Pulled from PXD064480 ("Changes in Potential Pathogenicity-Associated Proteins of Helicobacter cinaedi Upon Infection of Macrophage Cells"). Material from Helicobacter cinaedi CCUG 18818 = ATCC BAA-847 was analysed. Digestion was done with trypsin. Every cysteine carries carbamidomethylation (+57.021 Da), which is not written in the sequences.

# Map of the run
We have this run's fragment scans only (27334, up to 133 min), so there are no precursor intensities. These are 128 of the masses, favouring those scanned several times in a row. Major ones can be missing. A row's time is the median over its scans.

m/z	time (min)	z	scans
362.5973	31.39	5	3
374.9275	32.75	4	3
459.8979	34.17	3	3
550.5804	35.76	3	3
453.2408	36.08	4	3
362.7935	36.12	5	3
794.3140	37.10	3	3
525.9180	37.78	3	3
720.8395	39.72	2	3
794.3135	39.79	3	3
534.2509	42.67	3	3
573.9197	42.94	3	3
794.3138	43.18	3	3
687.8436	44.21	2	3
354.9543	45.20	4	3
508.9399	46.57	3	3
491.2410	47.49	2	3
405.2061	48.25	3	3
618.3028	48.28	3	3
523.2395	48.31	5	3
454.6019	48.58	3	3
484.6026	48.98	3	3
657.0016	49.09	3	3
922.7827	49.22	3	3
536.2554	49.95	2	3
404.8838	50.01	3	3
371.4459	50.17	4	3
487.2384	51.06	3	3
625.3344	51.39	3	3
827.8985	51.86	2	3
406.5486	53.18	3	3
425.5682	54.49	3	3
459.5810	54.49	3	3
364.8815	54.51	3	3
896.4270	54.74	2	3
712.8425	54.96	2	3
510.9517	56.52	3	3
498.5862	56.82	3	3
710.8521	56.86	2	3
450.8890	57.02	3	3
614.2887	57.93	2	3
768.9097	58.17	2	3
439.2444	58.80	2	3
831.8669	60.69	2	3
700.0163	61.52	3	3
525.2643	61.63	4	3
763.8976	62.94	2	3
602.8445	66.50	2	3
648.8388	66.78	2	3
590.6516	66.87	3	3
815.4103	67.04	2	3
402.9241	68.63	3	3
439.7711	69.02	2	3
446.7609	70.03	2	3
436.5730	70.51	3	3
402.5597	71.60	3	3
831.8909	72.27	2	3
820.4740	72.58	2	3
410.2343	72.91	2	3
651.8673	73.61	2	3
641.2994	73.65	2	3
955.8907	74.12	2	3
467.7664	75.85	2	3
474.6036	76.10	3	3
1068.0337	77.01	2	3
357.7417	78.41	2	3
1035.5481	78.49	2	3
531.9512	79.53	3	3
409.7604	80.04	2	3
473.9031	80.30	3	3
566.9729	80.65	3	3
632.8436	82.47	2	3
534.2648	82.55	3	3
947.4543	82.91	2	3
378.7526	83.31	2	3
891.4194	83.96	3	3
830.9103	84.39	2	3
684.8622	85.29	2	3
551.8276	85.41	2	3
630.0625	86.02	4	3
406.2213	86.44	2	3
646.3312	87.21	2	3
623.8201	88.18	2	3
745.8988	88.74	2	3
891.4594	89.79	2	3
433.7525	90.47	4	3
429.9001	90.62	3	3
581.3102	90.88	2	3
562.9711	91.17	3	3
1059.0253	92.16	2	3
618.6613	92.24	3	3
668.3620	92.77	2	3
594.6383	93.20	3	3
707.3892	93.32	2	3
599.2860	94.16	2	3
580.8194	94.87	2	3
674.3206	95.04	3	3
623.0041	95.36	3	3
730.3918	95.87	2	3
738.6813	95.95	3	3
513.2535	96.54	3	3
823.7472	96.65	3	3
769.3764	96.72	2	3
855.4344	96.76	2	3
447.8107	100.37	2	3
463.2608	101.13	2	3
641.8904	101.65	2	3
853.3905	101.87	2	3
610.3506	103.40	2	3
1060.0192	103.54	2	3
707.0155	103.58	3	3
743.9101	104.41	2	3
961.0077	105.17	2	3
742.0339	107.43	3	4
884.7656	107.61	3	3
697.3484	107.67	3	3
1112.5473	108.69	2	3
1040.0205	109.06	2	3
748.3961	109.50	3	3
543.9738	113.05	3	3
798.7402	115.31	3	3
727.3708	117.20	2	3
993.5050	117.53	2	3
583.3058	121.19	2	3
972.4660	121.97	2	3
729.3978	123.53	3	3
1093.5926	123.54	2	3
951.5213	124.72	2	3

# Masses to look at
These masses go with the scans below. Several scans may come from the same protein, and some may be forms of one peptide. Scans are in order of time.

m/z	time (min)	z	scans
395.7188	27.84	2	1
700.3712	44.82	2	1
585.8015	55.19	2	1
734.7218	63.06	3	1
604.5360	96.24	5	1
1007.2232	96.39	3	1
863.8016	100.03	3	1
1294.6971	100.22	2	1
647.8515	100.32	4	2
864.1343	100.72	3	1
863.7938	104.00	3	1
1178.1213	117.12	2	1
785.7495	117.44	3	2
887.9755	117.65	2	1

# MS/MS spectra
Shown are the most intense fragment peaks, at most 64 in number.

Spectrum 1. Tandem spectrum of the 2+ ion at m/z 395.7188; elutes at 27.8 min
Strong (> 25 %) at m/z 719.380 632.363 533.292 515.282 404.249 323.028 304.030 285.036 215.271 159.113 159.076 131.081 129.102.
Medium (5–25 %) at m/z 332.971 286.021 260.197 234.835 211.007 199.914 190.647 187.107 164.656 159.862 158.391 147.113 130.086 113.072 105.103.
Peak annotations:
147.11	y_1
260.20	y_2
404.25	y_4
533.29	y_5
632.36	y_6
719.38	y_7
159.08	b_2
129.10	y_1-H2O
130.09	y_1-NH3
515.28	y_5-H2O
131.08	a_2
159.11	SV-CO internal
187.11	SV internal
Top candidate: ASVESGLK
Assignment confidence: 0.99
From: Biotin sulfoxide reductase (bisC, A0AAI8MPH3)

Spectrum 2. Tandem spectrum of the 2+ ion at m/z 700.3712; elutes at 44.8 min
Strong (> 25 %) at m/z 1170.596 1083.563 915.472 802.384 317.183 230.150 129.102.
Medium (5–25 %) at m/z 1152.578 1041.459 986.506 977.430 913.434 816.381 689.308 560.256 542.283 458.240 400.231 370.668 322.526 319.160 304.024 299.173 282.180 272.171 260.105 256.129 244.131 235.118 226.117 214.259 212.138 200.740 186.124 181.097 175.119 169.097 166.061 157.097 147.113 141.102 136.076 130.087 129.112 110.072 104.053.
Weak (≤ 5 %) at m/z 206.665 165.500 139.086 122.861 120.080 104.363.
Peak annotations:
175.12	y_1
400.23	y_3
560.26	y_4
689.31	y_5
802.38	y_6
915.47	y_7
458.24	y_7++
986.51	y_8
1083.56	y_9
542.28	y_9++
1170.60	y_10
230.15	b_2
317.18	b_3
1152.58	y_10-H2O
212.14	b_2-H2O
299.17	b_3-H2O
141.10	PA-CO internal
169.10	PA internal
226.12	PQ internal
256.13	SPA internal
282.18	PAL internal
129.11	imm R
Top candidate: TKSPALLECPQR
Assignment confidence: 0.99
From: Small ribosomal subunit protein uS12 (rpsL, A0AAI8MNG9)

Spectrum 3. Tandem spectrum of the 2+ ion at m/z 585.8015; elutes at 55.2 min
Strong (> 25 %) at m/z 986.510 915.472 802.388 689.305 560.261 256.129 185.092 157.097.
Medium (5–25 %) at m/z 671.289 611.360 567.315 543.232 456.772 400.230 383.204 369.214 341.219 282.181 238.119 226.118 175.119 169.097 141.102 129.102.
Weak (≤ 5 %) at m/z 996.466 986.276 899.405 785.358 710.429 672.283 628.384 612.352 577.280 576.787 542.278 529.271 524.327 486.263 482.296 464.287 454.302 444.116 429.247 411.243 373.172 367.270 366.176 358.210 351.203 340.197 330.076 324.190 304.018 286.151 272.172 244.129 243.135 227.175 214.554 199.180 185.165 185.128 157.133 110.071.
Against scan 2, this peptide measures about 229.14 Da lighter. Shared peaks include that scan's y_1, y_3, y_4, y_5, y_6, y_7 and y_8.
Peak annotations:
175.12	y_1
400.23	y_3
560.26	y_4
689.31	y_5
802.39	y_6
915.47	y_7
986.51	y_8
185.09	b_2
256.13	b_3
369.21	b_4
482.30	b_5
286.15	y_2-NH3
383.20	y_3-NH3
543.23	y_4-NH3
671.29	y_5-H2O
672.28	y_5-NH3
785.36	y_6-NH3
238.12	b_3-H2O
351.20	b_4-H2O
464.29	b_5-H2O
157.10	a_2
341.22	a_4
454.30	a_5
141.10	PA-CO internal
157.13	AL-CO internal
169.10	PA internal
185.13	AL internal
199.18	LL-CO internal
226.12	PQ internal
227.18	LL internal
243.14	LE internal
282.18	PAL internal
Top candidate: SPALLECPQR
Assignment confidence: 0.99
From: Small ribosomal subunit protein uS12 (rpsL, A0AAI8MNG9)

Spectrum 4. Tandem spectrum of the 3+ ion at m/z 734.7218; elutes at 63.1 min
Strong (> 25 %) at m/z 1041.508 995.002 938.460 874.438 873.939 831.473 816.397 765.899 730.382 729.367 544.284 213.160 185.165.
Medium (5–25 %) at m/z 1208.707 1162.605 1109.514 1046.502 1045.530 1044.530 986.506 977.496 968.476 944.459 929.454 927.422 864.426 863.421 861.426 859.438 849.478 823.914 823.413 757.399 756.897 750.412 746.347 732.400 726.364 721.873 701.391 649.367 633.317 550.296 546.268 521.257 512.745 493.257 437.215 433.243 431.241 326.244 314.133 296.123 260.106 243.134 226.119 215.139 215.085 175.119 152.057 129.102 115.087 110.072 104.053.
Peak annotations: none
Top candidate: unknown

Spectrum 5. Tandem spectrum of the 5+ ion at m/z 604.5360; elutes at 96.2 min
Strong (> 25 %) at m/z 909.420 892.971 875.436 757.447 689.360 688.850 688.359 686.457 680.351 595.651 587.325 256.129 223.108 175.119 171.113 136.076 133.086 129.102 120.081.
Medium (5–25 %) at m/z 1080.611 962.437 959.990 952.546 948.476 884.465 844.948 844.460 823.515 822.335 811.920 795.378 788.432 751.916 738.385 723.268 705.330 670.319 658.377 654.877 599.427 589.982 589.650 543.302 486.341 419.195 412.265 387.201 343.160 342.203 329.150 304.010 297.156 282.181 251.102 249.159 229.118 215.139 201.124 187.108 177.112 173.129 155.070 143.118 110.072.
Peak annotations:
175.12	y_1
486.34	y_4
599.43	y_5
686.46	y_6
823.52	y_7
412.27	y_7++
952.55	y_8
1080.61	y_9
892.97	y_16++
595.65	y_16+++
215.14	b_2
658.38	b_6
757.45	b_7
689.36	b_19+++
884.47	y_16-NH3++
342.20	EVI internal
110.07	imm H
136.08	imm Y
Top candidate: LTSKVEVISYIPGEGHNLQEHSIVLVR at M+1
Assignment confidence: 0.90
From: Small ribosomal subunit protein uS12 (rpsL, A0AAI8MNG9)

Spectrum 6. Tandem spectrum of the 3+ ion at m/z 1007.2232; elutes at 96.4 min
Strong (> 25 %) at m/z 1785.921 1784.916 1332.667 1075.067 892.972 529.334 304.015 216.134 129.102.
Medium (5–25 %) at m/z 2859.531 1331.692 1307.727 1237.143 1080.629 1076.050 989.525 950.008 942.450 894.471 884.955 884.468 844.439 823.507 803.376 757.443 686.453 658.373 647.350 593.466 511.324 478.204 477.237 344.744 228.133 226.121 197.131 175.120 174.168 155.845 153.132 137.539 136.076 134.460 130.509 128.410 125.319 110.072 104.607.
Peak annotations:
175.12	y_1
686.45	y_6
823.51	y_7
1080.63	y_9
1307.73	y_11
844.44	y_15++
1784.92	y_16
892.97	y_16++
529.33	b_5
658.37	b_6
757.44	b_7
884.47	y_16-NH3++
197.13	b_2-H2O
511.32	b_5-H2O
478.20	PGEGH internal
110.07	imm H
136.08	imm Y
1785.92	y_16 isotope
Top candidate: LTSKVEVISYIPGEGHNLQEHSIVLVR at M+2
Assignment confidence: 0.90
From: Small ribosomal subunit protein uS12 (rpsL, A0AAI8MNG9)

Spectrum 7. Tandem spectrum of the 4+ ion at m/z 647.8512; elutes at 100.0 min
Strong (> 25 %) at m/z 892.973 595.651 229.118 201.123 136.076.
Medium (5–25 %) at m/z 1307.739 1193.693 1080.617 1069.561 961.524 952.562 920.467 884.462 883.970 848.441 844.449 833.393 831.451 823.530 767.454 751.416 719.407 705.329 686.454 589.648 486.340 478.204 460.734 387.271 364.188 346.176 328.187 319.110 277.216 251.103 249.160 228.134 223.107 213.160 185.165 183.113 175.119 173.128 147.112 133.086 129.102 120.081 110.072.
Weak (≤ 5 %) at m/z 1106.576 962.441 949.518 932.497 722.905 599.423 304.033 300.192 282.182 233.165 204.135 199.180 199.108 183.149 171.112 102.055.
Peak annotations:
175.12	y_1
387.27	y_3
486.34	y_4
599.42	y_5
686.45	y_6
952.56	y_8
1080.62	y_9
1193.69	y_10
1307.74	y_11
722.91	y_12++
751.42	y_13++
844.45	y_15++
892.97	y_16++
595.65	y_16+++
949.52	y_17++
229.12	b_2
328.19	b_3
883.97	y_16-H2O++
884.46	y_16-NH3++
1069.56	b_10-H2O
201.12	a_2
300.19	a_3
185.17	VI-CO internal
213.16	VI internal
223.11	SY-CO internal
228.13	NL internal
251.10	SY internal
346.18	ISY-H2O internal
364.19	ISY internal
478.20	PGEGH internal
102.06	imm E
110.07	imm H
136.08	imm Y
Top candidate: VEVISYIPGEGHNLQEHSIVLVR
Assignment confidence: 0.99
From: Small ribosomal subunit protein uS12 (rpsL, A0AAI8MNG9)

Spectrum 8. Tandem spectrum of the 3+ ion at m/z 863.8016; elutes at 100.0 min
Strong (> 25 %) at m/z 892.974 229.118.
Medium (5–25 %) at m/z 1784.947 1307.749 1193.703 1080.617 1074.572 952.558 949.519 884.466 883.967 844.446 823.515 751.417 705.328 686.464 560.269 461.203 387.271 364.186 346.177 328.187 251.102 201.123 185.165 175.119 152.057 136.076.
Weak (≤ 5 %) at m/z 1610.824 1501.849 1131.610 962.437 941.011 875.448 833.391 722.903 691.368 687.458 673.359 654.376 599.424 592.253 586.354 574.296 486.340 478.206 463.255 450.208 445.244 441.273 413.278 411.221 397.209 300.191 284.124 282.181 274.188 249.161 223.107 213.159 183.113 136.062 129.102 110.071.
Peak annotations:
175.12	y_1
274.19	y_2
387.27	y_3
486.34	y_4
599.42	y_5
686.46	y_6
823.52	y_7
952.56	y_8
1080.62	y_9
1193.70	y_10
1307.75	y_11
654.38	y_11++
722.90	y_12++
751.42	y_13++
844.45	y_15++
1784.95	y_16
892.97	y_16++
949.52	y_17++
1074.57	y_19++
229.12	b_2
328.19	b_3
441.27	b_4
691.37	b_6
883.97	y_16-H2O++
884.47	y_16-NH3++
941.01	y_17-NH3++
673.36	b_6-H2O
201.12	a_2
300.19	a_3
413.28	a_4
185.17	VI-CO internal
213.16	VI internal
223.11	SY-CO internal
251.10	SY internal
284.12	PGE internal
346.18	ISY-H2O internal
364.19	ISY internal
397.21	IPGE internal
463.26	VISY internal
478.21	PGEGH internal
110.07	imm H
136.08	imm Y
Top candidate: VEVISYIPGEGHNLQEHSIVLVR at M+1
Assignment confidence: 0.99
From: Small ribosomal subunit protein uS12 (rpsL, A0AAI8MNG9)

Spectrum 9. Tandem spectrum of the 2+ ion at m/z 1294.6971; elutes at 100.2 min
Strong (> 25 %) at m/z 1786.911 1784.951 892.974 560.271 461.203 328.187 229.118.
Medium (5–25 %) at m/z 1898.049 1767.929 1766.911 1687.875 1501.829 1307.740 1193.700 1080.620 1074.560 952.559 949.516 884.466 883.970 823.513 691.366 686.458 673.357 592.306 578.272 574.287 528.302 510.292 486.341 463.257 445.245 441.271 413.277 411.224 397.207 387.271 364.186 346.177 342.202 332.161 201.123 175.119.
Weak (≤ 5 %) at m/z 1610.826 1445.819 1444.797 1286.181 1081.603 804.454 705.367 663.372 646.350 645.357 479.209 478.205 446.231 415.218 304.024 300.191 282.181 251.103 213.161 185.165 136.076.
Same neutral mass as scan 7, in a different charge state and at about the same time. Recurring here: that scan's y_4, y_6, y_8, y_9, y_10, y_11, y_16++ and y_17++.
Peak annotations:
175.12	y_1
387.27	y_3
486.34	y_4
686.46	y_6
823.51	y_7
952.56	y_8
1080.62	y_9
1193.70	y_10
1307.74	y_11
1444.80	y_12
1501.83	y_13
1687.88	y_15
1784.95	y_16
892.97	y_16++
949.52	y_17++
1074.56	y_19++
229.12	b_2
328.19	b_3
441.27	b_4
528.30	b_5
691.37	b_6
804.45	b_7
1766.91	y_16-H2O
1767.93	y_16-NH3
883.97	y_16-H2O++
884.47	y_16-NH3++
510.29	b_5-H2O
673.36	b_6-H2O
201.12	a_2
300.19	a_3
413.28	a_4
663.37	a_6
1286.18	parent-NH3++
185.17	VI-CO internal
213.16	VI internal
251.10	SY internal
342.20	EVI internal
346.18	ISY-H2O internal
364.19	ISY internal
397.21	IPGE internal
463.26	VISY internal
478.21	PGEGH internal
136.08	imm Y
Top candidate: VEVISYIPGEGHNLQEHSIVLVR
Assignment confidence: 0.99
From: Small ribosomal subunit protein uS12 (rpsL, A0AAI8MNG9)

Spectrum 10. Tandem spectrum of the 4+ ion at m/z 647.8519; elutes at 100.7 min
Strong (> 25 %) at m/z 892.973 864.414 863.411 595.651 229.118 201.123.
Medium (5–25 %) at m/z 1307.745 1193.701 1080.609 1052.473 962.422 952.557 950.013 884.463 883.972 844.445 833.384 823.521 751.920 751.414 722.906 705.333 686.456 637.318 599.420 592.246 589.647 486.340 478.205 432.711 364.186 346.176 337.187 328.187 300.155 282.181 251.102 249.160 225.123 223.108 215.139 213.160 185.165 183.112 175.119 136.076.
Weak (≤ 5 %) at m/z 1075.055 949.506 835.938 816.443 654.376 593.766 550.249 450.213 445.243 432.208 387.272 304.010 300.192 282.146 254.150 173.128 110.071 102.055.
Same neutral mass as scan 9, at another charge and at about the same time. The peaks in common include scan 9's y_4, y_6, y_7, y_8, y_9, y_10, y_11 and y_16++.
Peak annotations:
175.12	y_1
387.27	y_3
486.34	y_4
599.42	y_5
686.46	y_6
823.52	y_7
952.56	y_8
1080.61	y_9
1193.70	y_10
1307.75	y_11
654.38	y_11++
722.91	y_12++
751.41	y_13++
844.45	y_15++
892.97	y_16++
595.65	y_16+++
229.12	b_2
328.19	b_3
835.94	y_15-NH3++
883.97	y_16-H2O++
884.46	y_16-NH3++
201.12	a_2
300.19	a_3
185.17	VI-CO internal
213.16	VI internal
223.11	SY-CO internal
251.10	SY internal
346.18	ISY-H2O internal
364.19	ISY internal
478.21	PGEGH internal
592.25	PGEGHN internal
102.06	imm E
110.07	imm H
136.08	imm Y
751.92	y_13++ isotope
Top candidate: VEVISYIPGEGHNLQEHSIVLVR
Assignment confidence: 0.99
From: Small ribosomal subunit protein uS12 (rpsL, A0AAI8MNG9)

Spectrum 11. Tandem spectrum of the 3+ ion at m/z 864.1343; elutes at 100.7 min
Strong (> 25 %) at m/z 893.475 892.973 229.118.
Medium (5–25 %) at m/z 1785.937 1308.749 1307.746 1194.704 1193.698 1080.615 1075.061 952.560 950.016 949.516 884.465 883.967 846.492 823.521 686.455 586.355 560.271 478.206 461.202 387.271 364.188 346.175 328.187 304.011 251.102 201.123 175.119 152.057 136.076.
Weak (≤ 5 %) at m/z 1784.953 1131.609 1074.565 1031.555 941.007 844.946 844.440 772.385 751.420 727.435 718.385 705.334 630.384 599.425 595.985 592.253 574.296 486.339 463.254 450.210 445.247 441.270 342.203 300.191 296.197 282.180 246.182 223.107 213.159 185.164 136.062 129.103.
Peak annotations:
175.12	y_1
387.27	y_3
486.34	y_4
599.43	y_5
686.46	y_6
823.52	y_7
952.56	y_8
1080.62	y_9
1193.70	y_10
1307.75	y_11
751.42	y_13++
844.44	y_15++
1784.95	y_16
892.97	y_16++
949.52	y_17++
1074.57	y_19++
229.12	b_2
328.19	b_3
441.27	b_4
883.97	y_16-H2O++
884.47	y_16-NH3++
941.01	y_17-NH3++
201.12	a_2
300.19	a_3
185.16	VI-CO internal
213.16	VI internal
223.11	SY-CO internal
251.10	SY internal
342.20	EVI internal
346.18	ISY-H2O internal
364.19	ISY internal
463.25	VISY internal
478.21	PGEGH internal
136.08	imm Y
844.95	y_15++ isotope
893.48	y_16++ isotope
950.02	y_17++ isotope
1075.06	y_19++ isotope
1194.70	y_10 isotope
1308.75	y_11 isotope
Top candidate: VEVISYIPGEGHNLQEHSIVLVR at M+2
Assignment confidence: 0.99
From: Small ribosomal subunit protein uS12 (rpsL, A0AAI8MNG9)

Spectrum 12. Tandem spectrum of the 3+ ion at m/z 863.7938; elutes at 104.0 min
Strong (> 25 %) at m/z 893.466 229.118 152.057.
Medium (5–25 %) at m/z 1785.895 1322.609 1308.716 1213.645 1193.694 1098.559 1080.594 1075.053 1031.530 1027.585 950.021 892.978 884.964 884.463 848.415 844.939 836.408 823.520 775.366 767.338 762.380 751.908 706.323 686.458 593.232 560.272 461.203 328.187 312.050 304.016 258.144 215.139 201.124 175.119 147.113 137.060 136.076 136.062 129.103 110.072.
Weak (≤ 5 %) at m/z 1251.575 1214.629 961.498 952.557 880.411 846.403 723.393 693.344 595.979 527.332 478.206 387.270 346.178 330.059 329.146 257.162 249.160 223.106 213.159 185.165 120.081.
Compared with scan 9, this peptide measures about 0.98 Da heavier. Shared peaks include scan 9's b_2, b_3, y_1, y_3, y_6, y_7, y_8 and y_10. Moved by the same mass, divided by the ion's charge: scan 9's y_11 to 1308.72, y_16 to 1785.90, y_16++ to 893.47, y_17++ to 950.02, y_19++ to 1075.05.
Peak annotations:
175.12	y_1
387.27	y_3
686.46	y_6
823.52	y_7
952.56	y_8
1193.69	y_10
1308.72	y_11
723.39	y_12++
751.91	y_13++
844.94	y_15++
1785.90	y_16
893.47	y_16++
950.02	y_17++
1031.53	y_18++
1075.05	y_19++
229.12	b_2
328.19	b_3
257.16	y_2-NH3
884.46	y_16-H2O++
884.96	y_16-NH3++
201.12	a_2
185.17	VI-CO internal
213.16	VI internal
478.21	PGEGH internal
593.23	PGEGHN[Deamidated] internal
110.07	imm H
136.08	imm Y
Top candidate: VEVISYIPGEGHN[Deamidated]LQEHSIVLVR
Assignment confidence: 0.98
From: Small ribosomal subunit protein uS12 (rpsL, A0AAI8MNG9)

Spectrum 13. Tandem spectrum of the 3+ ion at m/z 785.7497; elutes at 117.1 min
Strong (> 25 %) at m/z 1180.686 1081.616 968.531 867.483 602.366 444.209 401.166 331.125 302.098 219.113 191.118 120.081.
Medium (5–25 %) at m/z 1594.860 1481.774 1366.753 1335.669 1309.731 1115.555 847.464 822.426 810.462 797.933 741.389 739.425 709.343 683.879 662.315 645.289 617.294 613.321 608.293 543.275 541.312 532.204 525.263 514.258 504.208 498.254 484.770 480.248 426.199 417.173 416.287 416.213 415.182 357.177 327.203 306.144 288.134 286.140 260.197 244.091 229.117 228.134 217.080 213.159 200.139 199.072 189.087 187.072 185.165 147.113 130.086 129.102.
Peak annotations:
147.11	y_1
260.20	y_2
416.29	y_4
602.37	y_5
739.43	y_6
810.46	y_7
867.48	y_8
968.53	y_9
484.77	y_9++
1081.62	y_10
541.31	y_10++
1180.69	y_11
1309.73	y_12
1366.75	y_13
683.88	y_13++
1481.77	y_14
741.39	y_14++
1594.86	y_15
797.93	y_15++
847.46	y_16++
219.11	b_2
306.14	b_3
662.32	b_6
129.10	y_1-H2O
130.09	y_1-NH3
288.13	b_3-H2O
417.17	b_4-H2O
532.20	b_5-NH3
645.29	b_6-NH3
191.12	a_2
185.17	LV-CO internal
187.07	GE internal
189.09	SE-CO internal
199.07	SE-H2O internal
200.14	NL-CO internal
213.16	LV internal
217.08	SE internal
228.13	NL internal
229.12	LD internal
244.09	EN internal
286.14	LDG internal
302.10	DGE internal
327.20	NLV internal
331.13	SEN internal
357.18	ENL internal
401.17	DGEV internal
415.18	LDGE internal
444.21	SENL internal
120.08	imm F
Top candidate: AFSENLVLDGEVITGAHWGVLK
Assignment confidence: 0.99
From: Biotin sulfoxide reductase (bisC, A0AAI8MPH3)

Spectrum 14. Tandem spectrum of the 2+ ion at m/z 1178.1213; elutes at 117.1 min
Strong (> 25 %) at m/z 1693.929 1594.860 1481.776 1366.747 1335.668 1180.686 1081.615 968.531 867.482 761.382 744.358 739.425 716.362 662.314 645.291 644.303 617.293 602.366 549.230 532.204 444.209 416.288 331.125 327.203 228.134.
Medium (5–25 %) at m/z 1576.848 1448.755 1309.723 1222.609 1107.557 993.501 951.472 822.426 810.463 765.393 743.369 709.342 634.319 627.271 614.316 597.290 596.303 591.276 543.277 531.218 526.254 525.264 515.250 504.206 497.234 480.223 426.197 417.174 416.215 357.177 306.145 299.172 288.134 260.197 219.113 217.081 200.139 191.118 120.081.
The same neutral mass as scan 13, at another charge and at about the same time. Recurring here: that scan's y_8, y_9, y_10, y_11, y_12, y_13, y_14 and y_15.
Peak annotations:
260.20	y_2
416.29	y_4
602.37	y_5
739.43	y_6
810.46	y_7
867.48	y_8
968.53	y_9
1081.62	y_10
1180.69	y_11
1309.72	y_12
1366.75	y_13
1481.78	y_14
1594.86	y_15
1693.93	y_16
219.11	b_2
306.15	b_3
549.23	b_5
662.31	b_6
761.38	b_7
1576.85	y_15-H2O
288.13	b_3-H2O
417.17	b_4-H2O
531.22	b_5-H2O
532.20	b_5-NH3
644.30	b_6-H2O
645.29	b_6-NH3
743.37	b_7-H2O
744.36	b_7-NH3
191.12	a_2
634.32	a_6
200.14	NL-CO internal
217.08	SE internal
228.13	NL internal
327.20	NLV internal
331.13	SEN internal
357.18	ENL internal
444.21	SENL internal
120.08	imm F
Top candidate: AFSENLVLDGEVITGAHWGVLK
Assignment confidence: 0.99
From: Biotin sulfoxide reductase (bisC, A0AAI8MPH3)

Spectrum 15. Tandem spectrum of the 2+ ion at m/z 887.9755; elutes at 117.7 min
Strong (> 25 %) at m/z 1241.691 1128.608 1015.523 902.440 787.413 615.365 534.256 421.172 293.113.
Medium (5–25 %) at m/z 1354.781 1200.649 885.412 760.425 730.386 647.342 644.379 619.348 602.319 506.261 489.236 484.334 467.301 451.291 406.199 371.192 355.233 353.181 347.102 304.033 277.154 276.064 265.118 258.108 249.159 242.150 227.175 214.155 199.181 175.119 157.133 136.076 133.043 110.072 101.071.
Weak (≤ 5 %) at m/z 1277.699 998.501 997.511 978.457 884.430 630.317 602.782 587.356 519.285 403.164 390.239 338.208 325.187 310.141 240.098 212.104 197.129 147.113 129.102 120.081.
Peak annotations: none
Top candidate: unassigned

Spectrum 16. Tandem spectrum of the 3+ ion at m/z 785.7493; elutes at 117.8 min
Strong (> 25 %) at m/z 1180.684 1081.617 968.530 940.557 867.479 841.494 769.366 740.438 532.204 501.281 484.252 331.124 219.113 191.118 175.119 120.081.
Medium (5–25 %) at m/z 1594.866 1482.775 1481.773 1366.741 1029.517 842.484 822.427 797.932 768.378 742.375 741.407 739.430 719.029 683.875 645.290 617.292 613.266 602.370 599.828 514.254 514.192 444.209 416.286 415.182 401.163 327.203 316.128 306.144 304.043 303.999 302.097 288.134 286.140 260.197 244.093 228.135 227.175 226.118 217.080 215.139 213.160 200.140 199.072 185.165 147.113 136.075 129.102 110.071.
The same precursor as scan 13. The peaks in common include that scan's y_9, y_10, y_11, y_13, y_13++, y_14, y_15 and y_15++.
Peak annotations:
147.11	y_1
260.20	y_2
416.29	y_4
602.37	y_5
739.43	y_6
867.48	y_8
968.53	y_9
1081.62	y_10
1180.68	y_11
1366.74	y_13
683.88	y_13++
1481.77	y_14
1594.87	y_15
797.93	y_15++
219.11	b_2
306.14	b_3
129.10	y_1-H2O
288.13	b_3-H2O
532.20	b_5-NH3
645.29	b_6-NH3
191.12	a_2
185.17	LV-CO internal
199.07	SE-H2O internal
200.14	NL-CO internal
213.16	LV internal
215.14	IT internal
217.08	SE internal
228.14	NL internal
244.09	EN internal
286.14	LDG internal
302.10	DGE internal
327.20	NLV internal
331.12	SEN internal
401.16	DGEV internal
415.18	LDGE internal
444.21	SENL internal
110.07	imm H
120.08	imm F
1482.78	y_14 isotope
Top candidate: AFSENLVLDGEVITGAHWGVLK
Assignment confidence: 0.99
From: Biotin sulfoxide reductase (bisC, A0AAI8MPH3)

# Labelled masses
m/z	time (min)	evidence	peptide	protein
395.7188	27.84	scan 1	ASVESGLK	bisC
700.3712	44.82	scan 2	TKSPALLECPQR	rpsL
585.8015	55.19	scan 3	SPALLECPQR	rpsL
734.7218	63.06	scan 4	unknown	-
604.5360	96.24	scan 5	LTSKVEVISYIPGEGHNLQEHSIVLVR at M+1	rpsL
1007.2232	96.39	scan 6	LTSKVEVISYIPGEGHNLQEHSIVLVR at M+2	rpsL
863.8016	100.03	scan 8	VEVISYIPGEGHNLQEHSIVLVR at M+1	rpsL
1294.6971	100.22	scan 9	VEVISYIPGEGHNLQEHSIVLVR	rpsL
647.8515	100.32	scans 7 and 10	VEVISYIPGEGHNLQEHSIVLVR	rpsL
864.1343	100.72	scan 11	VEVISYIPGEGHNLQEHSIVLVR at M+2	rpsL
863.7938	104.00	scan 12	VEVISYIPGEGHN[Deamidated]LQEHSIVLVR	rpsL
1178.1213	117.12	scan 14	AFSENLVLDGEVITGAHWGVLK	bisC
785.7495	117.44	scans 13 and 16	AFSENLVLDGEVITGAHWGVLK	bisC
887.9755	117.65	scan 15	unknown	-

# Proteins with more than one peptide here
- Scans 1, 13, 14 and 16: 2 peptides of Biotin sulfoxide reductase (bisC, A0AAI8MPH3). These scans cover residues 35-64 of its 828 residues.
- Scans 2, 3, 5, 6, 7, 8, 9, 10, 11 and 12: 4 peptides of Small ribosomal subunit protein uS12 (rpsL, A0AAI8MNG9). These scans cover residues 19-30 and 57-83 of its 129 residues.